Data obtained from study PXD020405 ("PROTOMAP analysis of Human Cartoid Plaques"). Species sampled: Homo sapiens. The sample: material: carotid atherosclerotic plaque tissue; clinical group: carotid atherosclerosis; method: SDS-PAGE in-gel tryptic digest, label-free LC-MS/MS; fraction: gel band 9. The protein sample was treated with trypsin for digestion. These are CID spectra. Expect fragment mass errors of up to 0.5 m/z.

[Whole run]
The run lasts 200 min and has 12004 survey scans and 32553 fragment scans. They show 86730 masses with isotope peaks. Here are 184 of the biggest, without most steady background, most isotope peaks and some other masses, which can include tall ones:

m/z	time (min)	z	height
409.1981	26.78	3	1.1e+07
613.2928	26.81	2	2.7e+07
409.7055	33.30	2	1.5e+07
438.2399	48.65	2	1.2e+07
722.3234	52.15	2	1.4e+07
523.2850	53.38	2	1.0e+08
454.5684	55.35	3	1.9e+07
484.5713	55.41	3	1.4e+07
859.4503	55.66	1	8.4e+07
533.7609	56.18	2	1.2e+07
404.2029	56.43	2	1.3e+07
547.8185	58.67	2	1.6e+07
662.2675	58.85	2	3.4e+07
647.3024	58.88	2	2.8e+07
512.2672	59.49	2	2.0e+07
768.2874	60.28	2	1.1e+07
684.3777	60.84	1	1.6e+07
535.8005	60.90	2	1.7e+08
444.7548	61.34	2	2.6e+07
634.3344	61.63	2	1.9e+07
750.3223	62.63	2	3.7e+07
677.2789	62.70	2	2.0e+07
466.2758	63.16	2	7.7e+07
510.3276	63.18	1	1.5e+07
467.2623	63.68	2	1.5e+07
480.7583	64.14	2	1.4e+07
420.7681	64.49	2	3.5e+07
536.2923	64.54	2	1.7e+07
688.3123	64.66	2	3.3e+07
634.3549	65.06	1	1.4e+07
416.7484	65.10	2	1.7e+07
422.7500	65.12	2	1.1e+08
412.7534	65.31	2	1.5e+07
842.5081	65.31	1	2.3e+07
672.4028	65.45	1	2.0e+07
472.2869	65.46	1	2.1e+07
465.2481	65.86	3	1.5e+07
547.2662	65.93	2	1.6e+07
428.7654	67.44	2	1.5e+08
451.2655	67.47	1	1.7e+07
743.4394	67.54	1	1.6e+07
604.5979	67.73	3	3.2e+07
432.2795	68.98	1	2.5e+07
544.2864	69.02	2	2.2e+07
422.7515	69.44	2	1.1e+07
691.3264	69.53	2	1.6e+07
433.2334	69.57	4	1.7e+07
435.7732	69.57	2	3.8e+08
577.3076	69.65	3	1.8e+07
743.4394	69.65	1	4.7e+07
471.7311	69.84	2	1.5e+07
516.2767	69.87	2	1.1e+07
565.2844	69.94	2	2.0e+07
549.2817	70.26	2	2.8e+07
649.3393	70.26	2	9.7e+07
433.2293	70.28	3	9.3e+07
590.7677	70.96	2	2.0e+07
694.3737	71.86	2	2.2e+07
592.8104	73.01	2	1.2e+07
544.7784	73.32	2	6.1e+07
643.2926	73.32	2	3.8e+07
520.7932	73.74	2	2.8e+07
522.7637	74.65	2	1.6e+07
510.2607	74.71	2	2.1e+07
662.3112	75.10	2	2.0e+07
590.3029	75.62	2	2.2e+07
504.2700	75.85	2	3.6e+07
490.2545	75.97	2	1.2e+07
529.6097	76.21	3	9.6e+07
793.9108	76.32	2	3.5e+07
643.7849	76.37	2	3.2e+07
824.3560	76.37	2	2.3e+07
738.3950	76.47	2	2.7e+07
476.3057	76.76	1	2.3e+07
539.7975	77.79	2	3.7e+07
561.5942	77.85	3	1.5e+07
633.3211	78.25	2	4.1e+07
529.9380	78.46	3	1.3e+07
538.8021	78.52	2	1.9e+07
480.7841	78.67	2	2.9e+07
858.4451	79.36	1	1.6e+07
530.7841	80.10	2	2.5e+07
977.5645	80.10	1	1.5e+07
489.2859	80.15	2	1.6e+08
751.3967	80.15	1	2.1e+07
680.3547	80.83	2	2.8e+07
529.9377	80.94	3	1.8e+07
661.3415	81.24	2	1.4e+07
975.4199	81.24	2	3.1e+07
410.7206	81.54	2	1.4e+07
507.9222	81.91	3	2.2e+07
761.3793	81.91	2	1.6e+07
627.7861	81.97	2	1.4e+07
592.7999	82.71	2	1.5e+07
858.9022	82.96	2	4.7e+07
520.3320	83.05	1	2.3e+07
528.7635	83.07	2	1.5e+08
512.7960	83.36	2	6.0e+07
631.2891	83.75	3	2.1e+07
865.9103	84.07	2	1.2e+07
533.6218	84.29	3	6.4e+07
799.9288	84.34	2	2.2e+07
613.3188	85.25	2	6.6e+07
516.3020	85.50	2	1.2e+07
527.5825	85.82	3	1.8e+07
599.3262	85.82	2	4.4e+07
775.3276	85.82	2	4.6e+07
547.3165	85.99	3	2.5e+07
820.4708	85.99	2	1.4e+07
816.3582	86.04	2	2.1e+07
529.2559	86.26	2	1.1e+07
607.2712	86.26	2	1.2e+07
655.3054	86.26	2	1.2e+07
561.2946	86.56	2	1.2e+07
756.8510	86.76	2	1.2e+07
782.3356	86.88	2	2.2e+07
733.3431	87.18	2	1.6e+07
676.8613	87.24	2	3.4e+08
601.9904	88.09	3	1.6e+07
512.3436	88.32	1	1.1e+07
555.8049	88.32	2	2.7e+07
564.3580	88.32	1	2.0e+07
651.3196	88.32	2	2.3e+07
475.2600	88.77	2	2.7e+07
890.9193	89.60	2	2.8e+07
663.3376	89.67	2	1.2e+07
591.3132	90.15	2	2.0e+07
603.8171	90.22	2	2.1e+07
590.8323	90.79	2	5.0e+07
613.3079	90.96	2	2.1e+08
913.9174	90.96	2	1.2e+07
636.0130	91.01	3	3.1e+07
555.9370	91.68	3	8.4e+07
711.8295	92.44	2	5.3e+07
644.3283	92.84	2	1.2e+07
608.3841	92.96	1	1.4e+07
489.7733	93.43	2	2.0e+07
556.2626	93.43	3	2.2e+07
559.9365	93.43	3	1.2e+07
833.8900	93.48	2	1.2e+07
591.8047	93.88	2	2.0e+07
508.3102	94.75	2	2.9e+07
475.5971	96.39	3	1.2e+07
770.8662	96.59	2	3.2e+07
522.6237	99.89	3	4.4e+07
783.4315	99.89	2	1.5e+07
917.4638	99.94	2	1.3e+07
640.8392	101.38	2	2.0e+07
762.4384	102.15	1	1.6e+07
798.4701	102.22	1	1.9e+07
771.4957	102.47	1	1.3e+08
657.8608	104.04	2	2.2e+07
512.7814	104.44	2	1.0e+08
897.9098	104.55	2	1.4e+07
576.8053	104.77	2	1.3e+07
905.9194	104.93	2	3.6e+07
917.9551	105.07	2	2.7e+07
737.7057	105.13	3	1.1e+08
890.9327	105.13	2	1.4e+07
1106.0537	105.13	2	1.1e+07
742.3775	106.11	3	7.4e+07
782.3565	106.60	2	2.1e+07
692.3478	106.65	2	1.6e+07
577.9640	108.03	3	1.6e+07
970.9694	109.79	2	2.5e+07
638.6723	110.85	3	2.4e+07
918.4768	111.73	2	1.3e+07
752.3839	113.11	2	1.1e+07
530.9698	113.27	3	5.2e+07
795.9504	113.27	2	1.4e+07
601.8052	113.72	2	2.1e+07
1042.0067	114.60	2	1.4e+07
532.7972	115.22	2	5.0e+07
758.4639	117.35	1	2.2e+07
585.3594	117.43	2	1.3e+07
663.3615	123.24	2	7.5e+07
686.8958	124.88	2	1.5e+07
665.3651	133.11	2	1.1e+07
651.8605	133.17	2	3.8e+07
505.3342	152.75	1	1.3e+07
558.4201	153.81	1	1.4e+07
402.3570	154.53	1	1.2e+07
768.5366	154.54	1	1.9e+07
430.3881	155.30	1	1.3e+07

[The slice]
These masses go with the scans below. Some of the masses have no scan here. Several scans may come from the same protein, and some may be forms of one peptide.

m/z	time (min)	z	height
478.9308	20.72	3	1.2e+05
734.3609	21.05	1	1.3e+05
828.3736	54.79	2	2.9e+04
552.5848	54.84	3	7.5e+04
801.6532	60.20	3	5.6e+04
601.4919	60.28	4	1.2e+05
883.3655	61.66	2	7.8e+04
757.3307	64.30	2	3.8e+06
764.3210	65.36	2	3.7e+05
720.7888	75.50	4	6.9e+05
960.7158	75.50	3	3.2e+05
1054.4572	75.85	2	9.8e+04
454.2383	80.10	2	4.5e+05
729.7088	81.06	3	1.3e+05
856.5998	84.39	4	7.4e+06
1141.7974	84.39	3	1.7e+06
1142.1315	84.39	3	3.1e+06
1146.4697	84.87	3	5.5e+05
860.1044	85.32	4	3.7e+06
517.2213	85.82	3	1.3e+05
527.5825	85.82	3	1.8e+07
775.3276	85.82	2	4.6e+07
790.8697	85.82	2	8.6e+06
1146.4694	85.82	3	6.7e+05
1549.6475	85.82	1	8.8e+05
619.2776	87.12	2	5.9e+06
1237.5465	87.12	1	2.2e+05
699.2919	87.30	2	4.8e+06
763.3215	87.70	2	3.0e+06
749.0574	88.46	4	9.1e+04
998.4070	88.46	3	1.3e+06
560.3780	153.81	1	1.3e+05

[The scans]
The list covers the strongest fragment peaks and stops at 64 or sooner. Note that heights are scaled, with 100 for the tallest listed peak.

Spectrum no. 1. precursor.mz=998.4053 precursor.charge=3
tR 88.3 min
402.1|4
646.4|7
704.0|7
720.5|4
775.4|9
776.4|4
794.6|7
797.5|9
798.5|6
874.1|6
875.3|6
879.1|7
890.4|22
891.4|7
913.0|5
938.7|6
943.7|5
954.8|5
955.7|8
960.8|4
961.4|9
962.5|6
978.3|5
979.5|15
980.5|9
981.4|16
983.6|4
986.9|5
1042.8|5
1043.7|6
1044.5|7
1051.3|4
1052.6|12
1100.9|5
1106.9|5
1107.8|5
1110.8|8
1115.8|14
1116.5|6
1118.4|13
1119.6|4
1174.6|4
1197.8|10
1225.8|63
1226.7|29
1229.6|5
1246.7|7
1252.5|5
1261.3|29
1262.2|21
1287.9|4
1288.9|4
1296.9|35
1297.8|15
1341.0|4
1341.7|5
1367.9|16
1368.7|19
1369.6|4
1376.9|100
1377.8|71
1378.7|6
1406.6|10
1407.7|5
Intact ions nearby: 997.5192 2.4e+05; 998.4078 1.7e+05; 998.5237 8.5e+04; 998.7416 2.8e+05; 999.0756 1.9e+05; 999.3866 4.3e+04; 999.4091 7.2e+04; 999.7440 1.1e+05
Fragment ions:
* 646.4 = y6+
* 775.4 = y7+
* 890.4 = y8+
* 1118.4 = y10+
* 1246.7 = y11+
* 1406.6 = y12+
* 879.1 = y15++
* 1051.3 = y18++
* 1115.8 = y19++
* 1225.8 = y21++
* 1261.3 = y22++
* 1296.9 = y23++
* 1376.9 = y24++
* 402.1 = b3+
* 794.6 = b14++
* 938.7 = b16++
* 1052.6 = b18++
* 1174.6 = b20++
* 1367.9 = y24-H2O++ or y24-NH3++
* 776.4 = y7+ 13C
* 891.4 = y8+ 13C
* 1119.6 = y10+ 13C
* 1407.7 = y12+ 13C
Ranked matches:
  IQC[Carbamidomethyl]AAGYEQSEHNVC[Carbamidomethyl]QDIDEC[Carbamidomethyl]TAGTH (prob. 99%)

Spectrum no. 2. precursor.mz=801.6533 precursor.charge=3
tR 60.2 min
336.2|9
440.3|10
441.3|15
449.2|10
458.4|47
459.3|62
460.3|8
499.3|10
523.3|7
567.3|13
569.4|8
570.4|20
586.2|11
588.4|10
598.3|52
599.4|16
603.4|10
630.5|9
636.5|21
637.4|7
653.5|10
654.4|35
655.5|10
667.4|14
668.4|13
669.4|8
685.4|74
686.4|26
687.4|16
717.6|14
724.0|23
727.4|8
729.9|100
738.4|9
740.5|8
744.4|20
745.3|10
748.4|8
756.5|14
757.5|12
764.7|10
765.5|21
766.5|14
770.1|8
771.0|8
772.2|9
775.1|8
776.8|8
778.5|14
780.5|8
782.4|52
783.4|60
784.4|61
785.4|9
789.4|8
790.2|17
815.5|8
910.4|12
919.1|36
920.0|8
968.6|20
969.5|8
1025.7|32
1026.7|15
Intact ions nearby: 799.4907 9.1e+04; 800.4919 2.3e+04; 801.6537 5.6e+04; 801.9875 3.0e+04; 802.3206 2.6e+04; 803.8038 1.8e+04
Fragment ions:
* 449.2 = y3+
* 586.2 = y4+
* 815.5 = y7+
* 603.4 = y10++
* 717.6 = y12++
* 775.1 = y13++
* 919.1 = y15++
* 968.6 = y16++
* 1025.7 = y17++
* 729.9 = y18+++
* 567.3 = b5+
* 744.4 = y6+ or b12++
Ranked matches:
  SEHNVC[Carbamidomethyl]QDIDEC[Carbamidomethyl]TAGTHNC[Carbamidomethyl]R (prob. 99%)

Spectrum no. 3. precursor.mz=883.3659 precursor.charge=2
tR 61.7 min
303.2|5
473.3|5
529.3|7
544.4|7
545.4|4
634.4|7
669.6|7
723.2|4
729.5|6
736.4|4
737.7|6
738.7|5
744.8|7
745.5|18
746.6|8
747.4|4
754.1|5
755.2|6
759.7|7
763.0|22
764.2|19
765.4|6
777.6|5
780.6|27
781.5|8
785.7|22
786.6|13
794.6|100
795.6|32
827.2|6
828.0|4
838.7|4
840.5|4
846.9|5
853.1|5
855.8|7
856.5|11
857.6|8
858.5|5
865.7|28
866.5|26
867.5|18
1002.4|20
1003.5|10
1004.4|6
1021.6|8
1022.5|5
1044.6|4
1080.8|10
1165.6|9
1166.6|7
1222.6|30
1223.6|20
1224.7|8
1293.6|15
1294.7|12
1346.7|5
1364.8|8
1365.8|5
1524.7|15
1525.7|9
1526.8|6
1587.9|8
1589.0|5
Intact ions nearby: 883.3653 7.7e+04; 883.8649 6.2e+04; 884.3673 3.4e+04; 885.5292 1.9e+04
Fragment ions:
* 529.3 = y4+
* 745.5 = y6+
* 1002.4 = y8+
* 1165.6 = y9+
* 1222.6 = y10+
* 1293.6 = y11+
* 1364.8 = y12+
* 1524.7 = y13+
* 763.0 = y13++
* 827.2 = y14++
* 473.3 = b4+
* 544.4 = b5+
* 1021.6 = b9+
* 1587.9 = b14+
* 794.6 = b14++
* 856.5 = y7-NH3+
* 746.6 = y6+ 13C
* 1022.5 = b9+ 13C
* 1166.6 = y9+ 13C
* 1223.6 = y10+ 13C
* 1294.7 = y11+ 13C
* 1365.8 = y12+ 13C
* 1525.7 = y13+ 13C
* 1589.0 = b14+ 13C
Ranked matches:
  IQC[Carbamidomethyl]AAGYEQSEHNVC[Carbamidomethyl] (prob. 99%)

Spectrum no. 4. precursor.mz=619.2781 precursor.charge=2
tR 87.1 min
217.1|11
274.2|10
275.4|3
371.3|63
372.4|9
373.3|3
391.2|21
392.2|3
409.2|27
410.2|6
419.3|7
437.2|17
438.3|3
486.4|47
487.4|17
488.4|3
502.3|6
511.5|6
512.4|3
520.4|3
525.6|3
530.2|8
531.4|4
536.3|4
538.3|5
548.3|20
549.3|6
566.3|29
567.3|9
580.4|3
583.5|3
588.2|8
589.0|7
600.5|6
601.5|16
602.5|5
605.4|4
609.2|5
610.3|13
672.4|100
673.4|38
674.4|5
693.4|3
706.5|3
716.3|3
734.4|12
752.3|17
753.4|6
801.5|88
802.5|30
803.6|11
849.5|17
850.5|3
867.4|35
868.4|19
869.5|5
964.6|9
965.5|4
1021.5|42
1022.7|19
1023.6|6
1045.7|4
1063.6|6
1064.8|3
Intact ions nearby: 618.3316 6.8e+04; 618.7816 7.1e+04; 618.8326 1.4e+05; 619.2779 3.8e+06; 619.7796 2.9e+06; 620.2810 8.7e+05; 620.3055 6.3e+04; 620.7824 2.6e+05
Fragment ions:
* 371.3 = y3+
* 486.4 = y4+
* 672.4 = y5+
* 801.5 = y6+
* 964.6 = y7+
* 1021.5 = y8+
* 511.5 = y8++
* 217.1 = b2+
* 437.2 = b4+
* 566.3 = b5+
* 752.3 = b6+
* 867.4 = b7+
* 1063.6 = b9+
* 419.3 = b4-H2O+
* 548.3 = b5-H2O+
* 734.4 = b6-H2O+
* 849.5 = b7-H2O+
* 409.2 = a4+
* 538.3 = a5+
* 274.2 = b3+ or y2+
* 610.3 = parent-H2O++
* 372.4 = y3+ 13C
* 438.3 = b4+ 13C
* 487.4 = y4+ 13C
* 549.3 = b5-H2O+ 13C
* 567.3 = b5+ 13C
* 673.4 = y5+ 13C
* 753.4 = b6+ 13C
* 802.5 = y6+ 13C
* 850.5 = b7-H2O+ 13C
* 868.4 = b7+ 13C
* 965.5 = y7+ 13C
* 1022.7 = y8+ 13C
Ranked matches:
  TDGYEWDPVR (prob. 99%)

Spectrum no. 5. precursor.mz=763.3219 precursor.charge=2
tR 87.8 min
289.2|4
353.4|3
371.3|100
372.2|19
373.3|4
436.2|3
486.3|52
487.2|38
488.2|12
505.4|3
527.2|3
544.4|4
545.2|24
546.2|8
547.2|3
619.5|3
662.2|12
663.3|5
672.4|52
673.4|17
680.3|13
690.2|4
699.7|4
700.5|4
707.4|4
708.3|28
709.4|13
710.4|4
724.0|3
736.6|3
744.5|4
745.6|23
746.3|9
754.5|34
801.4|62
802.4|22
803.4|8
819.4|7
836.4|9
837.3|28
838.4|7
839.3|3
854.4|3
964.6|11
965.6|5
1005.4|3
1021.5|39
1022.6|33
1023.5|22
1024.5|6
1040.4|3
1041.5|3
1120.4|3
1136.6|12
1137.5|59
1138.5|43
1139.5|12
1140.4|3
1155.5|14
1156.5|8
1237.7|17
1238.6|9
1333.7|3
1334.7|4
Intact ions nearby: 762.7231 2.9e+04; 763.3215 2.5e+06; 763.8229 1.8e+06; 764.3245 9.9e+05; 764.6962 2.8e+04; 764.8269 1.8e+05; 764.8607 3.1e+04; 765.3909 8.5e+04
Relative to scan 4, this peptide measures about 288.09 Da heavier. Recurring here: scan 4's y3+, y4+, y5+, y6+, y7+ and y8+. Moved by the same mass: that scan's b2+ to 505.4 (b4+ here), b5+ to 854.4 (b7+ here), b6+ to 1040.4 (b8+ here), b7+ to 1155.5 (b9+ here).
Fragment ions:
* 371.3 = y3+
* 486.3 = y4+
* 672.4 = y5+
* 801.4 = y6+
* 964.6 = y7+
* 1021.5 = y8+
* 1136.6 = y9+
* 1237.7 = y10+
* 619.5 = y10++
* 289.2 = b2+
* 505.4 = b4+
* 854.4 = b7+
* 1040.4 = b8+
* 1155.5 = b9+
* 353.4 = y3-H2O+
* 545.2 = b5-NH3+
* 707.4 = b6-H2O+
* 708.3 = b6-NH3+
* 836.4 = b7-H2O+
* 837.3 = b7-NH3+
* 1137.5 = b9-H2O+
* 1333.7 = b11-H2O+
* 1334.7 = b11-NH3+
* 754.5 = parent-H2O++
* 546.2 = b5-NH3+ 13C
* 673.4 = y5+ 13C
* 709.4 = b6-NH3+ 13C
* 802.4 = y6+ 13C
* 838.4 = b7-NH3+ 13C
* 965.6 = y7+ 13C
* 1041.5 = b8+ 13C
* 1138.5 = b9-H2O+ 13C
* 1156.5 = b9+ 13C
* 1238.6 = y10+ 13C
Ranked matches:
  QC[Carbamidomethyl]TDGYEWDPVR (prob. 99%)

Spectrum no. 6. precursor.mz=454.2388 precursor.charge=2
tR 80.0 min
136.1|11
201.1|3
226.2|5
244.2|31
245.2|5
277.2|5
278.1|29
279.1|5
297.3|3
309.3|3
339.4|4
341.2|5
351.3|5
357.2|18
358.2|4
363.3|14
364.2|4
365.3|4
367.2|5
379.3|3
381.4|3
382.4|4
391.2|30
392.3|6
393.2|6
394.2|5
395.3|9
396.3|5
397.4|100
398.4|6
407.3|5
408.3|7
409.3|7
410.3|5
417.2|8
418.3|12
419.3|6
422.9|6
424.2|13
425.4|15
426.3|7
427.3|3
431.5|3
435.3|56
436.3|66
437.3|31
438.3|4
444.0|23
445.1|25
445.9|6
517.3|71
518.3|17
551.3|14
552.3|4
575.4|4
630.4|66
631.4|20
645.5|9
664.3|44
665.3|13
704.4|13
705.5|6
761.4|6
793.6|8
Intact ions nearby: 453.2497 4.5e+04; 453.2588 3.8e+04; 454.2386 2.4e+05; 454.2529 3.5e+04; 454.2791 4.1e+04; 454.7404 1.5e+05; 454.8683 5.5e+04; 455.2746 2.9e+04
Fragment ions:
* 244.2 = y2+
* 357.2 = y3+
* 517.3 = y4+
* 630.4 = y5+
* 793.6 = y6+
* 397.4 = y6++
* 278.1 = b3+
* 391.2 = b4+
* 551.3 = b5+
* 664.3 = b6+
* 761.4 = b7+
* 226.2 = y2-H2O+
* 363.3 = a4+
* 445.1 = parent-H2O++
* 136.1 = imm Y
* 358.2 = y3+ 13C
* 392.3 = b4+ 13C
* 518.3 = y4+ 13C
* 552.3 = b5+ 13C
* 631.4 = y5+ 13C
* 665.3 = b6+ 13C
Ranked matches:
  GGYLC[Carbamidomethyl]LPK (prob. 99%)

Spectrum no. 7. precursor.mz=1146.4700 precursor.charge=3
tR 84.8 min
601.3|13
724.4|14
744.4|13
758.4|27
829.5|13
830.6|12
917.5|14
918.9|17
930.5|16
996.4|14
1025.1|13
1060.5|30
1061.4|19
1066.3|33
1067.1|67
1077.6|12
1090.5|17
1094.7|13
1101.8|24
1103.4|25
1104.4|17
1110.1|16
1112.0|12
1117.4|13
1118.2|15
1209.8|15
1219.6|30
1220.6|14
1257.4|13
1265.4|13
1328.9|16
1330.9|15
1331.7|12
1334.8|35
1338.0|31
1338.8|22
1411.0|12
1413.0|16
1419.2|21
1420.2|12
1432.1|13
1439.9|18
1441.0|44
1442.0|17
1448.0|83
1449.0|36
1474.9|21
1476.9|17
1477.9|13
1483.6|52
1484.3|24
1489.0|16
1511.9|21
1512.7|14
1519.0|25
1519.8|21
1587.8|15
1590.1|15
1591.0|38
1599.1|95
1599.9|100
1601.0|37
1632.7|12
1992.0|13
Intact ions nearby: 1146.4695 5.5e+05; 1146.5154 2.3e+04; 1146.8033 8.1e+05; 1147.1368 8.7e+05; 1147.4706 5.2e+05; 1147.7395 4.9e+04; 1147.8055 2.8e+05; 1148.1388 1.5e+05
Against scan 1, this peptide measures about 444.19 Da heavier. Moved by the same mass, divided by the ion's charge: scan 1's y6+ to 1090.5 (y9+ here), y7+ to 1219.6 (y10+ here), y8+ to 1334.8 (y11+ here), y19++ to 1338.0 (y22++ here), y22++ to 1483.6 (y25++ here).
Fragment ions:
* 758.4 = y6+
* 829.5 = y7+
* 930.5 = y8+
* 1090.5 = y9+
* 1219.6 = y10+
* 1334.8 = y11+
* 724.4 = y12++
* 1338.0 = y22++
* 1419.2 = y23++
* 1483.6 = y25++
* 1519.0 = y26++
* 1599.1 = y27++
* 1066.3 = y27+++
* 601.3 = b6+
* 1587.8 = b14+
* 996.4 = b17++
* 1110.1 = b19++
* 1328.9 = y22-H2O++
* 1448.0 = y24++ or y12+
* 1220.6 = y10+ 13C
Ranked matches:
  IQC[Carbamidomethyl]AAGYEQSEHNVC[Carbamidomethyl]QDIDEC[Carbamidomethyl]TAGTHNC[Carbamidomethyl]R[Methyl] (prob. 65%)
  IQC[Carbamidomethyl]AAGYEQSEHNVC[Carbamidomethyl]QDIDE[Methyl]C[Carbamidomethyl]TAGTHNC[Carbamidomethyl]R (prob. 10%)
  something else (prob. 25%)
The fragments leave the site open.

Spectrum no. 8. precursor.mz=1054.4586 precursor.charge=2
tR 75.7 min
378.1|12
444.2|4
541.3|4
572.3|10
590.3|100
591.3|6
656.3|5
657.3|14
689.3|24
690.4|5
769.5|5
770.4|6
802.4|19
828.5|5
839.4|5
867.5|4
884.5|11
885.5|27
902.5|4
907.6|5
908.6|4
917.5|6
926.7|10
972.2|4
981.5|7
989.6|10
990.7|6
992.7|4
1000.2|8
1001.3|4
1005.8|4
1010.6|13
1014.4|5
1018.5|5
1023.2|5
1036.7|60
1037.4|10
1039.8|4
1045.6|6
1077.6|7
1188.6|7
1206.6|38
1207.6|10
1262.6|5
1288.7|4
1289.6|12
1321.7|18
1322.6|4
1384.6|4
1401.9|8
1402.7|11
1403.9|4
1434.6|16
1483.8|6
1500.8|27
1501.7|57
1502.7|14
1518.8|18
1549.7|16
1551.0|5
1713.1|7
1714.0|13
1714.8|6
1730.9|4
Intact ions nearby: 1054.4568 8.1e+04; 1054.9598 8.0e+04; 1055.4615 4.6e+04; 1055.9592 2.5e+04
Fragment ions:
* 378.1 = y3+
* 590.3 = y5+
* 689.3 = y6+
* 802.4 = y7+
* 917.5 = y8+
* 1077.6 = y9+
* 1206.6 = y10+
* 1321.7 = y11+
* 1434.6 = y12+
* 1549.7 = y13+
* 839.4 = y14++
* 926.7 = y15++
* 902.5 = b7+
* 1518.8 = b12+
* 1730.9 = b14+
* 572.3 = y5-H2O+
* 1188.6 = y10-H2O+
* 541.3 = b4-H2O+
* 656.3 = b5-H2O+
* 657.3 = b5-NH3+
* 769.5 = b6-H2O+
* 770.4 = b6-NH3+
* 884.5 = b7-H2O+
* 885.5 = b7-NH3+
* 1014.4 = b8-NH3+
* 1288.7 = b10-H2O+
* 1289.6 = b10-NH3+
* 1402.7 = b11-NH3+
* 1500.8 = b12-H2O+
* 1501.7 = b12-NH3+
* 1045.6 = parent-H2O++
* 591.3 = y5+ 13C
* 690.4 = y6+ 13C
* 1207.6 = y10+ 13C
* 1322.6 = y11+ 13C
* 1403.9 = b11-NH3+ 13C
* 1502.7 = b12-NH3+ 13C
Ranked matches:
  QQC[Propionamide]KDIDEC[Carbamidomethyl]DIVPDAC[Carbamidomethyl]K (prob. 80%)
  something else (prob. 20%)

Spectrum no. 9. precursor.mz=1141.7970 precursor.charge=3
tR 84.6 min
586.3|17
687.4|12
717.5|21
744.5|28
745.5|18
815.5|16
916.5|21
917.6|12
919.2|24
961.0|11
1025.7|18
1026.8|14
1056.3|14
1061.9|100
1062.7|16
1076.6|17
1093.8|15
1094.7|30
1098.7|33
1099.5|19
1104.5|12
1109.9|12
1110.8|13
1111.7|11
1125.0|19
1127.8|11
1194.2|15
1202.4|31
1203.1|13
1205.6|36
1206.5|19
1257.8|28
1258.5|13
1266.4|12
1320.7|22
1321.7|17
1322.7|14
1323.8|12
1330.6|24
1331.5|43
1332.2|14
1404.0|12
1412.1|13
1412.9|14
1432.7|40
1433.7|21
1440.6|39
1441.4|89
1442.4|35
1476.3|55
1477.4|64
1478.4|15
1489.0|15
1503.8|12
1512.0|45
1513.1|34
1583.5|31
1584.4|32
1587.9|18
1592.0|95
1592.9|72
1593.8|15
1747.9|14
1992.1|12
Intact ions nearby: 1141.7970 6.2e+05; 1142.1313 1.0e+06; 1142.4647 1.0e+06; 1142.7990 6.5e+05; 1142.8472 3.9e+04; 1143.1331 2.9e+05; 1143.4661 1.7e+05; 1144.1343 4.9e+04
Relative to scan 1, the neutral mass is about 430.18 Da heavier. Moved by the same mass, divided by the ion's charge: that scan's y6+ to 1076.6 (y9+ here), y7+ to 1205.6 (y10+ here), y8+ to 1320.7 (y11+ here), y18++ to 1266.4 (y21++ here), y19++ to 1330.6 (y22++ here).
Fragment ions:
* 586.3 = y4+
* 687.4 = y5+
* 744.5 = y6+
* 815.5 = y7+
* 916.5 = y8+
* 1076.6 = y9+
* 1205.6 = y10+
* 1320.7 = y11+
* 717.5 = y12++
* 919.2 = y15++
* 1025.7 = y17++
* 1202.4 = y20++
* 1266.4 = y21++
* 1330.6 = y22++
* 1412.1 = y23++
* 1440.6 = y24++
* 961.0 = y24+++
* 1476.3 = y25++
* 1512.0 = y26++
* 1592.0 = y27++
* 1061.9 = y27+++
* 1104.5 = y28+++
* 1587.9 = b14+
* 1747.9 = b15+
* 1109.9 = b19++
* 917.6 = y8+ 13C
* 1206.5 = y10+ 13C
* 1321.7 = y11+ 13C
Ranked matches:
  IQC[Carbamidomethyl]AAGYEQSEHNVC[Carbamidomethyl]QDIDEC[Carbamidomethyl]TAGTHNC[Carbamidomethyl]R (prob. 99%)

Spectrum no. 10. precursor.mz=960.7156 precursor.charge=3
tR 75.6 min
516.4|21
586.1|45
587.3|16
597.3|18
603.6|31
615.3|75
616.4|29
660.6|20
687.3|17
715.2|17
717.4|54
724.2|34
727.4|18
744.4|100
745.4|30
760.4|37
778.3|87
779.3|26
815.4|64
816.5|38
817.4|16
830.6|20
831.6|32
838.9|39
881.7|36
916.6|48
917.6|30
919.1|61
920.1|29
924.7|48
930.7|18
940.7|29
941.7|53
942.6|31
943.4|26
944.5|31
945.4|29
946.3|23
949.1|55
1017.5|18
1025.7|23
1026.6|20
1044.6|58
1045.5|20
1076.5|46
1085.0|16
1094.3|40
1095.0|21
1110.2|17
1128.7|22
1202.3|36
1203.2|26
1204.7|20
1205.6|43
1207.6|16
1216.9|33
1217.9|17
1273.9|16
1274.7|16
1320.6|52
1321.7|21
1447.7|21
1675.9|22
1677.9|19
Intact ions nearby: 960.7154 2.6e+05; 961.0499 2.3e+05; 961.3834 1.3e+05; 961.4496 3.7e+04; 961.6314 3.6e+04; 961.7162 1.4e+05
Against scan 2, this peptide measures about 477.19 Da heavier. The peaks in common include that scan's y7+, y12++, y15++ and y17++. Shifted by that mass: that scan's b5+ to 1044.6 (b9+ here).
Fragment ions:
* 687.3 = y5+
* 744.4 = y6+
* 815.4 = y7+
* 916.6 = y8+
* 1076.5 = y9+
* 1205.6 = y10+
* 1320.6 = y11+
* 717.4 = y12++
* 919.1 = y15++
* 1025.7 = y17++
* 1094.3 = y18++
* 1202.3 = y20++
* 1044.6 = b9+
* 1447.7 = b12+
* 724.2 = b12++
* 1216.9 = b21++
* 1273.9 = b22++
* 727.4 = y6-NH3+
* 1085.0 = y18-H2O++
* 1207.6 = b21-H2O++
* 745.4 = y6+ 13C
* 816.5 = y7+ 13C
* 917.6 = y8+ 13C
* 1045.5 = b9+ 13C
* 1321.7 = y11+ 13C
Ranked matches:
  GYEQSEHNVC[Carbamidomethyl]QDIDEC[Carbamidomethyl]TAGTHNC[Carbamidomethyl]R (prob. 99%)

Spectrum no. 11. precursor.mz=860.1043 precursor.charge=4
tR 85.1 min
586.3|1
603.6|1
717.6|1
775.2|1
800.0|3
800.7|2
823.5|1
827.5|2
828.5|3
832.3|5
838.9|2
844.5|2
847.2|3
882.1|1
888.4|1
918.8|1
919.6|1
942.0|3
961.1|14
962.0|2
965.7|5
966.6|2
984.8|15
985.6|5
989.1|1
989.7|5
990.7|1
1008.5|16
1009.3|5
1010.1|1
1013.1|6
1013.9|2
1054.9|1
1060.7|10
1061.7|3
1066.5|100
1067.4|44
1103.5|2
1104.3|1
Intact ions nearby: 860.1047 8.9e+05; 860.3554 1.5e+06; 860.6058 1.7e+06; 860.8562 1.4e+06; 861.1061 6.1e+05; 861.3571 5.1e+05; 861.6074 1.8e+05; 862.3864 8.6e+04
Fragment ions:
* 942.0 = y23+++
* 961.1 = y24+++
* 984.8 = y25+++
* 1008.5 = y26+++
* 1066.5 = y27+++
Ranked matches:
  IQC[Propionamide]AAGYEQSEHNVC[Carbamidomethyl]QDIDEC[Carbamidomethyl]TAGTHNC[Carbamidomethyl]R (prob. 30%)
  something else (prob. 70%)

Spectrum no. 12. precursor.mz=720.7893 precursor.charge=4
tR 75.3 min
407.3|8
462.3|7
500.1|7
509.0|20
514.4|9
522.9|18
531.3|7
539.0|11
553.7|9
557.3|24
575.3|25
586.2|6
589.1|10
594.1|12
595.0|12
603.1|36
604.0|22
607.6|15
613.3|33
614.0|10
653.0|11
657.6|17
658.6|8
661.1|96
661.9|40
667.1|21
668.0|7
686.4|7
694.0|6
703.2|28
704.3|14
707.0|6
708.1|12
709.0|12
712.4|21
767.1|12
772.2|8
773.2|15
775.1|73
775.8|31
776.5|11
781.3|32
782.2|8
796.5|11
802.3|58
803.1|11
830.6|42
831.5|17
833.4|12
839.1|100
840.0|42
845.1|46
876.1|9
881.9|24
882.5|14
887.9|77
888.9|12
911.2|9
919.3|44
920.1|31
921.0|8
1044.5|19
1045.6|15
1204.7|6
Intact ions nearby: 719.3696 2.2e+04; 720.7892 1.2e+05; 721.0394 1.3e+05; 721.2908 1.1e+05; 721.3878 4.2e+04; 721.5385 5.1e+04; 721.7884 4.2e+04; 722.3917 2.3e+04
Compared with scan 2, this peptide measures about 477.19 Da heavier. The peaks in common include that scan's y4+, y13++ and y15++. Moved by the same mass: that scan's b5+ to 1044.5 (b9+ here).
Fragment ions:
* 586.2 = y4+
* 539.0 = y9++
* 661.1 = y11++
* 775.1 = y13++
* 839.1 = y14++
* 919.3 = y15++
* 613.3 = y15+++
* 1044.5 = b9+
* 522.9 = b9++
* 1204.7 = b10+
* 667.1 = b11++
* 781.3 = b13++
* 603.1 = b10++ or y10++
* 1045.6 = b9+ 13C
Ranked matches:
  GYEQSEHNVC[Carbamidomethyl]QDIDEC[Carbamidomethyl]TAGTHNC[Carbamidomethyl]R (prob. 90%)

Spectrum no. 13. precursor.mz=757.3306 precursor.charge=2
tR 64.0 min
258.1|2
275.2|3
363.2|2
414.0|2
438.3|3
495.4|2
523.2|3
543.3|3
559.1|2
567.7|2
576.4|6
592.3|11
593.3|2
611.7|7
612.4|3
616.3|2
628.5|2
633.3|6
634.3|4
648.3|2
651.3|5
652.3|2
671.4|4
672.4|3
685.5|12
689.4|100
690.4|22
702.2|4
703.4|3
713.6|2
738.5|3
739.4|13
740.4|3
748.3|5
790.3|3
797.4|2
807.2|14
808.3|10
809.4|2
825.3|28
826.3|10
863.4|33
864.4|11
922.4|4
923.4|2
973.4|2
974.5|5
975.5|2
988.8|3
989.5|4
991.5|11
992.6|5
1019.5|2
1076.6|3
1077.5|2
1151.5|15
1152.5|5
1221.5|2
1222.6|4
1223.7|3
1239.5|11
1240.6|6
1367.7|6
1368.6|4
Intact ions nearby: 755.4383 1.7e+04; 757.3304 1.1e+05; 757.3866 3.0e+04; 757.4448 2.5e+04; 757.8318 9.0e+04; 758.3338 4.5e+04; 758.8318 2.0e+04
Fragment ions:
* 275.2 = y2+
* 438.3 = y3+
* 495.4 = y4+
* 592.3 = y5+
* 689.4 = y6+
* 863.4 = y7+
* 991.5 = y8+
* 1151.5 = y9+
* 576.4 = y9++
* 1222.6 = y10+
* 685.5 = y11++
* 363.2 = b4+
* 523.2 = b5+
* 651.3 = b6+
* 825.3 = b7+
* 922.4 = b8+
* 1019.5 = b9+
* 1076.6 = b10+
* 1239.5 = b11+
* 1367.7 = b12+
* 258.1 = y2-NH3+
* 671.4 = y6-H2O+
* 974.5 = y8-NH3+
* 633.3 = b6-H2O+
* 807.2 = b7-H2O+
* 1221.5 = b11-H2O+
* 748.3 = parent-H2O++
* 593.3 = y5+ 13C
* 652.3 = b6+ 13C
* 690.4 = y6+ 13C
* 826.3 = b7+ 13C
* 864.4 = y7+ 13C
* 923.4 = b8+ 13C
* 975.5 = y8-NH3+ 13C
* 992.6 = y8+ 13C
* 1077.5 = b10+ 13C
* 1152.5 = y9+ 13C
* 1223.7 = y10+ 13C
* 1240.6 = b11+ 13C
* 1368.6 = b12+ 13C
Ranked matches:
  GSFAC[Carbamidomethyl]QC[Propionamide]PPGYQK (prob. 90%)

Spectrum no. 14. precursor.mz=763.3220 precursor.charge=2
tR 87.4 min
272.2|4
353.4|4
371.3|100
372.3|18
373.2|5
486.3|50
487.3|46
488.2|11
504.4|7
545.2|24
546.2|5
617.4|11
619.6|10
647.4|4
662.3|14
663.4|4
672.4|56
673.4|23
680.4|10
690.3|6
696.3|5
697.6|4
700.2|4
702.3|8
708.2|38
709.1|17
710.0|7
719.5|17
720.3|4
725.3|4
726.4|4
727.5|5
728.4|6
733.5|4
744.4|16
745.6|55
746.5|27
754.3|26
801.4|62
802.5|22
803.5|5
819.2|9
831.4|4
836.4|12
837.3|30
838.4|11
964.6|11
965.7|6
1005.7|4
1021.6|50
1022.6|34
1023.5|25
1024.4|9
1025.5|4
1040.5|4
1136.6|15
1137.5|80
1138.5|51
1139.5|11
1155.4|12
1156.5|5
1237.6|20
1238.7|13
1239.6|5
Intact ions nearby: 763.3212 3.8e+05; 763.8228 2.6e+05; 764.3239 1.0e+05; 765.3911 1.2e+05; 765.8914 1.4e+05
Same precursor as scan 5 and at about the same time. The peaks in common include scan 5's y4+, y5+, y6+, y7+, y8+, y9+, y10+ and y10++.
Fragment ions:
* 371.3 = y3+
* 486.3 = y4+
* 672.4 = y5+
* 801.4 = y6+
* 964.6 = y7+
* 1021.6 = y8+
* 1136.6 = y9+
* 1237.6 = y10+
* 619.6 = y10++
* 725.3 = b6+
* 1040.5 = b8+
* 1155.4 = b9+
* 353.4 = y3-H2O+
* 272.2 = b2-NH3+
* 545.2 = b5-NH3+
* 836.4 = b7-H2O+
* 837.3 = b7-NH3+
* 1137.5 = b9-H2O+
* 754.3 = parent-H2O++
* 372.3 = y3+ 13C
* 546.2 = b5-NH3+ 13C
* 673.4 = y5+ 13C
* 802.5 = y6+ 13C
* 838.4 = b7-NH3+ 13C
* 965.7 = y7+ 13C
* 1022.6 = y8+ 13C
* 1138.5 = b9-H2O+ 13C
* 1156.5 = b9+ 13C
* 1238.7 = y10+ 13C
Ranked matches:
  QC[Carbamidomethyl]TDGYEWDPVR (prob. 99%)

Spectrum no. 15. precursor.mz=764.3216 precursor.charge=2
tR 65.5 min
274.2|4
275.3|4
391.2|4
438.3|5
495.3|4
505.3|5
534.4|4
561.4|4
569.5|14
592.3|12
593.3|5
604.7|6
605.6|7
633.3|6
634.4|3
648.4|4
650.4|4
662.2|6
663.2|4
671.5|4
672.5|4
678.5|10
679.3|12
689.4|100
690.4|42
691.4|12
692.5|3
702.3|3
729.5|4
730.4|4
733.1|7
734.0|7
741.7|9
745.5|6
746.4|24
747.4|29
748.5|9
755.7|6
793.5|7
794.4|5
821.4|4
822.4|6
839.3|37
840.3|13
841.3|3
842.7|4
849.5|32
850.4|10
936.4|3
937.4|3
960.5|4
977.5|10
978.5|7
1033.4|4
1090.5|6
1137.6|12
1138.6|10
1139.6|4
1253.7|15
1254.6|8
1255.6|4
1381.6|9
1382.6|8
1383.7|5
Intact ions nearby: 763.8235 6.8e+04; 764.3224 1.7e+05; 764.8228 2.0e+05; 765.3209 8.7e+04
Relative to scan 13, this peptide measures about 13.98 Da heavier. Recurring here: scan 13's y3+, y4+, y5+ and y6+. Shifted by that mass: scan 13's b7+ to 839.3, b8+ to 936.4, b9+ to 1033.4, b10+ to 1090.5, b11+ to 1253.7.
Fragment ions:
* 438.3 = y3+
* 495.3 = y4+
* 592.3 = y5+
* 689.4 = y6+
* 849.5 = y7+
* 977.5 = y8+
* 1137.6 = y9+
* 569.5 = y9++
* 678.5 = y11++
* 391.2 = b4+
* 679.3 = b6+
* 839.3 = b7+
* 936.4 = b8+
* 1033.4 = b9+
* 1090.5 = b10+
* 1253.7 = b11+
* 1381.6 = b12+
* 672.5 = y6-NH3+
* 960.5 = y8-NH3+
* 662.2 = b6-NH3+
* 821.4 = b7-H2O+
* 822.4 = b7-NH3+
* 593.3 = y5+ 13C
* 690.4 = y6+ 13C
* 840.3 = b7+ 13C
* 850.4 = y7+ 13C
* 978.5 = y8+ 13C
* 1138.6 = y9+ 13C
* 1254.6 = b11+ 13C
* 1382.6 = b12+ 13C
Ranked matches:
  [Formyl]-GSFAC[Carbamidomethyl]QC[Carbamidomethyl]PPGYQK (prob. 55%)
  GS[Formyl]FAC[Carbamidomethyl]QC[Carbamidomethyl]PPGYQK (prob. 30%)
  something else (prob. 15%)
The fragments leave the site open.

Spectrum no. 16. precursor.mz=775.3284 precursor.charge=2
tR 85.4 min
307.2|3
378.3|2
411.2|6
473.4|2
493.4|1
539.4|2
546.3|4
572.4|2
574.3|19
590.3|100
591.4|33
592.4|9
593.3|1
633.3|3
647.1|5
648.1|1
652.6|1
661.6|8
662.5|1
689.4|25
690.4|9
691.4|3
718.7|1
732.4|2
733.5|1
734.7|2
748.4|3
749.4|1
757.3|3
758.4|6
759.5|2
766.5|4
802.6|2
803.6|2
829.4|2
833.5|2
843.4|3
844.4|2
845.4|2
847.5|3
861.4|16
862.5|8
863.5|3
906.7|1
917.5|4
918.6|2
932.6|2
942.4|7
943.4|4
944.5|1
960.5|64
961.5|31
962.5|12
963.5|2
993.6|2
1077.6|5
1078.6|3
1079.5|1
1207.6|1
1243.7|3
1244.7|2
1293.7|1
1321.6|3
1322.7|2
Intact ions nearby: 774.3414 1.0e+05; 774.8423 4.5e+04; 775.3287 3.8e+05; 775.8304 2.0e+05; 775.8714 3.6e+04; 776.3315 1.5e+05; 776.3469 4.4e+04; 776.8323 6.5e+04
Fragment ions:
* 307.2 = y2+
* 590.3 = y5+
* 689.4 = y6+
* 802.6 = y7+
* 917.5 = y8+
* 1077.6 = y9+
* 539.4 = y9++
* 1321.6 = y11+
* 661.6 = y11++
* 473.4 = b4+
* 633.3 = b5+
* 748.4 = b6+
* 861.4 = b7+
* 960.5 = b8+
* 1243.7 = b11+
* 572.4 = y5-H2O+
* 843.4 = b7-H2O+
* 942.4 = b8-H2O+
* 766.5 = parent-H2O++
* 591.4 = y5+ 13C
* 690.4 = y6+ 13C
* 749.4 = b6+ 13C
* 803.6 = y7+ 13C
* 844.4 = b7-H2O+ 13C
* 862.5 = b7+ 13C
* 918.6 = y8+ 13C
* 943.4 = b8-H2O+ 13C
* 961.5 = b8+ 13C
* 1078.6 = y9+ 13C
* 1244.7 = b11+ 13C
* 1322.7 = y11+ 13C
Ranked matches:
  DIDEC[Carbamidomethyl]DIVPDAC[Carbamidomethyl]K (prob. 99%)

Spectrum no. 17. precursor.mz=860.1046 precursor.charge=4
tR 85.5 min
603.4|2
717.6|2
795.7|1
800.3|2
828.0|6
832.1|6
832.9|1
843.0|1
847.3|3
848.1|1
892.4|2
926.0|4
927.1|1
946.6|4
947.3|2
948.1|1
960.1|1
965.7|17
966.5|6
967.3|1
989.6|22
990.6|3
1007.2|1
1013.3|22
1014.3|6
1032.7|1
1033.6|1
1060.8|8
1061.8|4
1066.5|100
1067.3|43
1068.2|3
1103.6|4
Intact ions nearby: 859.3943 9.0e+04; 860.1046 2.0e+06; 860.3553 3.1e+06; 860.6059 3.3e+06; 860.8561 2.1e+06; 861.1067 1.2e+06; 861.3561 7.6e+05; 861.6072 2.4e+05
Fragment ions:
* 603.4 = y10++
* 926.0 = y15++
* 946.6 = y23+++
* 965.7 = y24+++
* 1066.5 = y27+++
Ranked matches:
  IQC[Carbamidomethyl]AAGYEQSEHNVC[Propionamide]QDIDEC[Carbamidomethyl]TAGTHNC[Carbamidomethyl]R (prob. 30%)
  something else (prob. 70%)

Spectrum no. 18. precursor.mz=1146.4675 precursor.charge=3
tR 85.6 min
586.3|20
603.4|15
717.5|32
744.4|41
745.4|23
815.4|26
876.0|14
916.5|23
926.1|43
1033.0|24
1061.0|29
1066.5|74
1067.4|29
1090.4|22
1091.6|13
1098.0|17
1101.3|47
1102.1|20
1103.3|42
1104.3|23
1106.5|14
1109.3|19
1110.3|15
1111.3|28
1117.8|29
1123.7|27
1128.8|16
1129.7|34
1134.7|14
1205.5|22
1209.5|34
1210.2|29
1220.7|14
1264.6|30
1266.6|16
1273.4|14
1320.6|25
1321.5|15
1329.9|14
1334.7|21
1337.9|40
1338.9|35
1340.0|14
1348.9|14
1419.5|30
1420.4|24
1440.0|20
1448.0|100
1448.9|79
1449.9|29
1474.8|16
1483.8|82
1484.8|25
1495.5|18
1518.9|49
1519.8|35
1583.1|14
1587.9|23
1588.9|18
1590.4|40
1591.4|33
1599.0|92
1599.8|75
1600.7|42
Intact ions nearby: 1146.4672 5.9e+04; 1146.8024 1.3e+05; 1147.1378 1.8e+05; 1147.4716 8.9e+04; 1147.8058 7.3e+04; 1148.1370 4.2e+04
Against scan 9, the neutral mass is about 14.01 Da heavier. Recurring here: scan 9's y4+, y6+, y7+, y8+, y10+, y11+ and y12++. Moved by the same mass, divided by the ion's charge: scan 9's y15++ to 926.1, y20++ to 1209.5, y21++ to 1273.4, y22++ to 1337.9, y23++ to 1419.5.
Fragment ions:
* 586.3 = y4+
* 744.4 = y6+
* 815.4 = y7+
* 916.5 = y8+
* 1205.5 = y10+
* 603.4 = y10++
* 1320.6 = y11+
* 717.5 = y12++
* 926.1 = y15++
* 1101.3 = y18++
* 1209.5 = y20++
* 1273.4 = y21++
* 1337.9 = y22++
* 1419.5 = y23++
* 1448.0 = y24++
* 1518.9 = y26++
* 1599.0 = y27++
* 1495.5 = b26++
* 1090.4 = b10-H2O+
* 745.4 = y6+ 13C
* 1091.6 = b10-H2O+ 13C
* 1321.5 = y11+ 13C
Ranked matches:
  IQC[Carbamidomethyl]AAGYEQSEHNVC[Propionamide]QDIDEC[Carbamidomethyl]TAGTHNC[Carbamidomethyl]R (prob. 70%)
  something else (prob. 30%)

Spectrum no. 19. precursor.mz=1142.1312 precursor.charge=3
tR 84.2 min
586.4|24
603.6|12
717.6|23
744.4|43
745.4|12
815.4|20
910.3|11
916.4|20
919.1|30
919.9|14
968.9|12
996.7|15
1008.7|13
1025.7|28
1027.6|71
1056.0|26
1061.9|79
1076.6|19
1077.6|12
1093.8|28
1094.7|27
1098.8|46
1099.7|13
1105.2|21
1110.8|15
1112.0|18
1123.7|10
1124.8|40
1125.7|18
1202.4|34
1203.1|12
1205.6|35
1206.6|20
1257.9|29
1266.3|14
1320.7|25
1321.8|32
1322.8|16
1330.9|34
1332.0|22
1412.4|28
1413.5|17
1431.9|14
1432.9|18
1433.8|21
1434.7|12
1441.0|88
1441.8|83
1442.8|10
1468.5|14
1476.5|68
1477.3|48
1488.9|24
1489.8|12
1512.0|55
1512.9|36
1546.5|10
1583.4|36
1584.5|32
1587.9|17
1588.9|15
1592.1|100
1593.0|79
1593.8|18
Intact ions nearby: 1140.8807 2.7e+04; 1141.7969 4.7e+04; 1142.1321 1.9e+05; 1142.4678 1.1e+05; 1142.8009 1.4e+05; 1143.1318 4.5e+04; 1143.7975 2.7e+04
Relative to scan 9, this peptide measures about 1.00 Da heavier. Recurring here: that scan's y20++, y22++, y23++, y24++, y25++, y26++, y27++ and y27+++.
Fragment ions:
* 586.4 = y4+
* 744.4 = y6+
* 815.4 = y7+
* 916.4 = y8+
* 1076.6 = y9+
* 1205.6 = y10+
* 1320.7 = y11+
* 1433.8 = y12+
* 919.1 = y15++
* 968.9 = y16++
* 1202.4 = y20++
* 1330.9 = y22++
* 1412.4 = y23++
* 1441.0 = y24++
* 1476.5 = y25++
* 1512.0 = y26++
* 1008.7 = y26+++
* 1592.1 = y27++
* 1061.9 = y27+++
* 996.7 = b17++
* 1110.8 = b19++
* 1488.9 = b26++
* 1077.6 = y9+ 13C
* 1206.6 = y10+ 13C
* 1434.7 = y12+ 13C
Ranked matches:
  IQC[Carbamidomethyl]AAGYEQSEHN[Deamidated]VC[Carbamidomethyl]QDIDEC[Carbamidomethyl]TAGTHNC[Carbamidomethyl]R (prob. 70%)
  IQC[Carbamidomethyl]AAGYEQSEHNVC[Carbamidomethyl]Q[Deamidated]DIDEC[Carbamidomethyl]TAGTHNC[Carbamidomethyl]R (prob. 15%)
  IQC[Carbamidomethyl]AAGYEQ[Deamidated]SEHNVC[Carbamidomethyl]QDIDEC[Carbamidomethyl]TAGTHNC[Carbamidomethyl]R (prob. 5%)
The fragments leave the site open.

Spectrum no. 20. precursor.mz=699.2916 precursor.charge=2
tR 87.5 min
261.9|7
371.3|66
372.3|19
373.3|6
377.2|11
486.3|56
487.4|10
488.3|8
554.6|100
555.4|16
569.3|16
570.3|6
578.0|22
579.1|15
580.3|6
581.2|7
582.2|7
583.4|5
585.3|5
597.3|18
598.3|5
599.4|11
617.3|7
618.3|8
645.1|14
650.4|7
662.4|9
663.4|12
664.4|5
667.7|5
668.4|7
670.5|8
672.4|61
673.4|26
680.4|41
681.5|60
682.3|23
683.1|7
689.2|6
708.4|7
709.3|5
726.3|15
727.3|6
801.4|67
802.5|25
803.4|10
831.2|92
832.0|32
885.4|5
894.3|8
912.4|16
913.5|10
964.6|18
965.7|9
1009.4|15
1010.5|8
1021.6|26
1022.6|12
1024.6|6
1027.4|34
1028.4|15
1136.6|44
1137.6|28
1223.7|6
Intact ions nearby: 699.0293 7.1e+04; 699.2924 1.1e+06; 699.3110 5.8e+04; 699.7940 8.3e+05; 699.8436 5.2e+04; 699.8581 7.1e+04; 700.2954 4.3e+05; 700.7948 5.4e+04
Against scan 5, the neutral mass is about 128.06 Da lighter. Shared peaks include that scan's y3+, y4+, y5+, y6+, y7+, y8+ and y9+. Shifted by that mass: that scan's b4+ to 377.2 (b3+ here), b7+ to 726.3 (b6+ here), b8+ to 912.4 (b7+ here), b9+ to 1027.4 (b8+ here).
Fragment ions:
* 371.3 = y3+
* 486.3 = y4+
* 672.4 = y5+
* 801.4 = y6+
* 964.6 = y7+
* 1021.6 = y8+
* 1136.6 = y9+
* 377.2 = b3+
* 597.3 = b5+
* 726.3 = b6+
* 912.4 = b7+
* 1027.4 = b8+
* 1223.7 = b10+
* 708.4 = b6-H2O+
* 1009.4 = b8-H2O+
* 372.3 = y3+ 13C
* 487.4 = y4+ 13C
* 598.3 = b5+ 13C
* 673.4 = y5+ 13C
* 727.3 = b6+ 13C
* 802.5 = y6+ 13C
* 913.5 = b7+ 13C
* 965.7 = y7+ 13C
* 1010.5 = b8-H2O+ 13C
* 1022.6 = y8+ 13C
* 1028.4 = b8+ 13C
* 1137.6 = y9+ 13C
Ranked matches:
  C[Carbamidomethyl]TDGYEWDPVR (prob. 99%)

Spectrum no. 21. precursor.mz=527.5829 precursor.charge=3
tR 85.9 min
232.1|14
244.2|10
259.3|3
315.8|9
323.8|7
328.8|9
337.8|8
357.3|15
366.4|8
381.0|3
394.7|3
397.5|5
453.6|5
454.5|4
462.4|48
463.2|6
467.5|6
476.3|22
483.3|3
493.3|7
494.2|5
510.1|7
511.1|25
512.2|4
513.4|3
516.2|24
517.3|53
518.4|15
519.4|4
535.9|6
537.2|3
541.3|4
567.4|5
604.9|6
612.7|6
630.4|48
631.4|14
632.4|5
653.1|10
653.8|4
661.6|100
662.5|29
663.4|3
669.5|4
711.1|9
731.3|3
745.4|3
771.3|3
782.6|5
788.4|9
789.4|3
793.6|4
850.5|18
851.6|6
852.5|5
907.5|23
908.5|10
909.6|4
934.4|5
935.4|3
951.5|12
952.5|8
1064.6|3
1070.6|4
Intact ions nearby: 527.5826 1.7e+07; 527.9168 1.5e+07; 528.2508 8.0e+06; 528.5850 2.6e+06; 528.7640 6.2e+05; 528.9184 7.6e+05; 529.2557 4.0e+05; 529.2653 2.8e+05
Compared with scan 6, this peptide measures about 673.26 Da heavier. Shared peaks include that scan's y2+, y3+, y4+, y5+ and y6+. Shifted by that mass: scan 6's b3+ to 951.5 (b8+ here), b4+ to 1064.6 (b9+ here).
Fragment ions:
* 244.2 = y2+
* 357.3 = y3+
* 517.3 = y4+
* 630.4 = y5+
* 315.8 = y5++
* 793.6 = y6+
* 850.5 = y7+
* 907.5 = y8+
* 1070.6 = y9+
* 535.9 = y9++
* 661.6 = y11++
* 711.1 = y12++
* 511.1 = b4+
* 731.3 = b6+
* 788.4 = b7+
* 394.7 = b7++
* 951.5 = b8+
* 476.3 = b8++
* 1064.6 = b9+
* 669.5 = b11++
* 493.3 = b4-H2O+
* 328.8 = b5-H2O++
* 771.3 = b7-NH3+
* 934.4 = b8-NH3+
* 232.1 = a2+
* 512.2 = b4+ 13C
* 518.4 = y4+ 13C
* 631.4 = y5+ 13C
* 789.4 = b7+ 13C
* 851.6 = y7+ 13C
* 908.5 = y8+ 13C
* 935.4 = b8-NH3+ 13C
* 952.5 = b8+ 13C
Ranked matches:
  C[Carbamidomethyl]VNHYGGYLC[Carbamidomethyl]LPK (prob. 99%)

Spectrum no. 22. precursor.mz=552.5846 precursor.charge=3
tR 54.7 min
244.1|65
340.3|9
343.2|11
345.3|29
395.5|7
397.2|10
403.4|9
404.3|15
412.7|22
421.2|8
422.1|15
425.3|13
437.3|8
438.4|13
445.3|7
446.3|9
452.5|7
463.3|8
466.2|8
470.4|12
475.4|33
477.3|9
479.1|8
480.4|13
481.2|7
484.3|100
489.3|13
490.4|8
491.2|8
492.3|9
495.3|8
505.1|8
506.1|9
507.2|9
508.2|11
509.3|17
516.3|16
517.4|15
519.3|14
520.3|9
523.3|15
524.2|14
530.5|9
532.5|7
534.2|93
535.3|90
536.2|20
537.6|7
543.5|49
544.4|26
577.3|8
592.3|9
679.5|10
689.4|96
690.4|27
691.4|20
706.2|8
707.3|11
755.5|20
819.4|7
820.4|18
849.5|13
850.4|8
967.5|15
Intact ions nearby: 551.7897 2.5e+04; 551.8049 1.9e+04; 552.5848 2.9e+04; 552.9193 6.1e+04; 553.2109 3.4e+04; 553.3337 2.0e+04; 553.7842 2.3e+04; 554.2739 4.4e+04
Compared with scan 13, the neutral mass is about 142.09 Da heavier. Shared peaks include that scan's y3+, y4+, y5+ and y6+. Moved by the same mass: scan 13's b7+ to 967.5 (b8+ here).
Fragment ions:
* 438.4 = y3+
* 495.3 = y4+
* 592.3 = y5+
* 689.4 = y6+
* 345.3 = y6++
* 849.5 = y7+
* 425.3 = y7++
* 489.3 = y8++
* 519.3 = b5+
* 679.5 = b6+
* 340.3 = b6++
* 404.3 = b7++
* 967.5 = b8+
* 484.3 = b8++
* 755.5 = b13++
* 421.2 = y3-NH3+
* 477.3 = y4-H2O+
* 475.4 = b8-H2O++
* 690.4 = y6+ 13C
* 850.4 = y7+ 13C
Ranked matches:
  RGSFAC[Carbamidomethyl]QC[Carbamidomethyl]PPGYQK (prob. 99%)

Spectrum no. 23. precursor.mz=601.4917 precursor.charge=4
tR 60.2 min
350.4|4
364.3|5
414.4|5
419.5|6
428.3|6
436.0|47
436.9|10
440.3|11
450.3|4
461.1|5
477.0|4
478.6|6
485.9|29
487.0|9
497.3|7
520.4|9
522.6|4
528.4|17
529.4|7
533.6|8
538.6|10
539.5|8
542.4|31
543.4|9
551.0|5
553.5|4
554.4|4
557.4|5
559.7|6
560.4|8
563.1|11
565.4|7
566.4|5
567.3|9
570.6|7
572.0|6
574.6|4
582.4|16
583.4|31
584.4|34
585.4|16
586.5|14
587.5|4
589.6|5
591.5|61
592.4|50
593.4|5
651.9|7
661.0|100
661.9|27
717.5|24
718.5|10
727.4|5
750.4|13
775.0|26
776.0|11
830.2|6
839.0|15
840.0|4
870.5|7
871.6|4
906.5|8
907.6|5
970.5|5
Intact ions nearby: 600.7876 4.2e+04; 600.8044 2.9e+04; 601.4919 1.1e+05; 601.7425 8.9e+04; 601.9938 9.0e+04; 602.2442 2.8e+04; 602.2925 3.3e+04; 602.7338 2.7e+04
Same neutral mass as scan 2, in a different charge state and at about the same time. Shared peaks include that scan's b5+, y12++ and y13++.
Fragment ions:
* 661.0 = y11++
* 717.5 = y12++
* 775.0 = y13++
* 839.0 = y14++
* 567.3 = b5+
* 970.5 = b8+
* 485.9 = b8++
* 542.4 = b9++
Ranked matches:
  SEHNVC[Carbamidomethyl]QDIDEC[Carbamidomethyl]TAGTHNC[Carbamidomethyl]R (prob. 85%)
  something else (prob. 15%)

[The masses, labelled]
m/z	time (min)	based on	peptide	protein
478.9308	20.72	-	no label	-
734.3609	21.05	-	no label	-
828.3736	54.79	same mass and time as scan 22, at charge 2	RGSFAC[Carbamidomethyl]QC[Carbamidomethyl]PPGYQK	EFEMP1
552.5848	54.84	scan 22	RGSFAC[Carbamidomethyl]QC[Carbamidomethyl]PPGYQK	EFEMP1
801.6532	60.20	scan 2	SEHNVC[Carbamidomethyl]QDIDEC[Carbamidomethyl]TAGTHNC[Carbamidomethyl]R	EFEMP1
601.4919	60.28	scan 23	SEHNVC[Carbamidomethyl]QDIDEC[Carbamidomethyl]TAGTHNC[Carbamidomethyl]R	EFEMP1
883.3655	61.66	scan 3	IQC[Carbamidomethyl]AAGYEQSEHNVC[Carbamidomethyl]	EFEMP1
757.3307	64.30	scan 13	GSFAC[Carbamidomethyl]QC[Propionamide]PPGYQK	EFEMP1
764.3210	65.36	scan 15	[Formyl]-GSFAC[Carbamidomethyl]QC[Carbamidomethyl]PPGYQK (site uncertain)	EFEMP1
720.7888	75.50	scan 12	GYEQSEHNVC[Carbamidomethyl]QDIDEC[Carbamidomethyl]TAGTHNC[Carbamidomethyl]R	EFEMP1
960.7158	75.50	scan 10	GYEQSEHNVC[Carbamidomethyl]QDIDEC[Carbamidomethyl]TAGTHNC[Carbamidomethyl]R	EFEMP1
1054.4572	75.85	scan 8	QQC[Propionamide]KDIDEC[Carbamidomethyl]DIVPDAC[Carbamidomethyl]K (uncertain)	EFEMP1, if the peptide is right
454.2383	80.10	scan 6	GGYLC[Carbamidomethyl]LPK	EFEMP1
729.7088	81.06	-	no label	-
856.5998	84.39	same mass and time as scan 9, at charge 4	IQC[Carbamidomethyl]AAGYEQSEHNVC[Carbamidomethyl]QDIDEC[Carbamidomethyl]TAGTHNC[Carbamidomethyl]R	EFEMP1
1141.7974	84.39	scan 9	IQC[Carbamidomethyl]AAGYEQSEHNVC[Carbamidomethyl]QDIDEC[Carbamidomethyl]TAGTHNC[Carbamidomethyl]R	EFEMP1
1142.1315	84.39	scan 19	IQC[Carbamidomethyl]AAGYEQSEHN[Deamidated]VC[Carbamidomethyl]QDIDEC[Carbamidomethyl]TAGTHNC[Carbamidomethyl]R (site uncertain)	EFEMP1
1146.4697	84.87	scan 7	IQC[Carbamidomethyl]AAGYEQSEHNVC[Carbamidomethyl]QDIDEC[Carbamidomethyl]TAGTHNC[Carbamidomethyl]R[Methyl] (uncertain)	EFEMP1, if the peptide is right
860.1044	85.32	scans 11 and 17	IQC[Carbamidomethyl]AAGYEQSEHNVC[Propionamide]QDIDEC[Carbamidomethyl]TAGTHNC[Carbamidomethyl]R (only a guess)	EFEMP1, if the peptide is right
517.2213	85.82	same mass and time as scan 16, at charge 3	DIDEC[Carbamidomethyl]DIVPDAC[Carbamidomethyl]K	EFEMP1
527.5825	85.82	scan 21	C[Carbamidomethyl]VNHYGGYLC[Carbamidomethyl]LPK	EFEMP1
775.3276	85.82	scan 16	DIDEC[Carbamidomethyl]DIVPDAC[Carbamidomethyl]K	EFEMP1
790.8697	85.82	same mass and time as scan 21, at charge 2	C[Carbamidomethyl]VNHYGGYLC[Carbamidomethyl]LPK	EFEMP1
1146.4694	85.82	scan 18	IQC[Carbamidomethyl]AAGYEQSEHNVC[Propionamide]QDIDEC[Carbamidomethyl]TAGTHNC[Carbamidomethyl]R (uncertain)	EFEMP1, if the peptide is right
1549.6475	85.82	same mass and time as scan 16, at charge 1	DIDEC[Carbamidomethyl]DIVPDAC[Carbamidomethyl]K	EFEMP1
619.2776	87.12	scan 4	TDGYEWDPVR	EFEMP1
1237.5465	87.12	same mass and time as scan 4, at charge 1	TDGYEWDPVR	EFEMP1
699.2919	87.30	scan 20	C[Carbamidomethyl]TDGYEWDPVR	EFEMP1
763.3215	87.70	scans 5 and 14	QC[Carbamidomethyl]TDGYEWDPVR	EFEMP1
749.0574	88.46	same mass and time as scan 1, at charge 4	IQC[Carbamidomethyl]AAGYEQSEHNVC[Carbamidomethyl]QDIDEC[Carbamidomethyl]TAGTH	EFEMP1
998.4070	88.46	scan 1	IQC[Carbamidomethyl]AAGYEQSEHNVC[Carbamidomethyl]QDIDEC[Carbamidomethyl]TAGTH	EFEMP1
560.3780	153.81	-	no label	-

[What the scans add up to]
- Scans 1, 2, 3, 4, 5, 6, 9, 10, 12, 13, 14, 15, 16, 19, 20, 21, 22 and 23: 13 peptides of EGF-containing fibulin-like extracellular matrix protein 1 (EFEMP1, Q12805). These scans cover residues 28-39, 44-56, 61-73, 157-185 and 194-207 of its 493 residues. Scans 7, 8, 11, 17 and 18 may belong here too.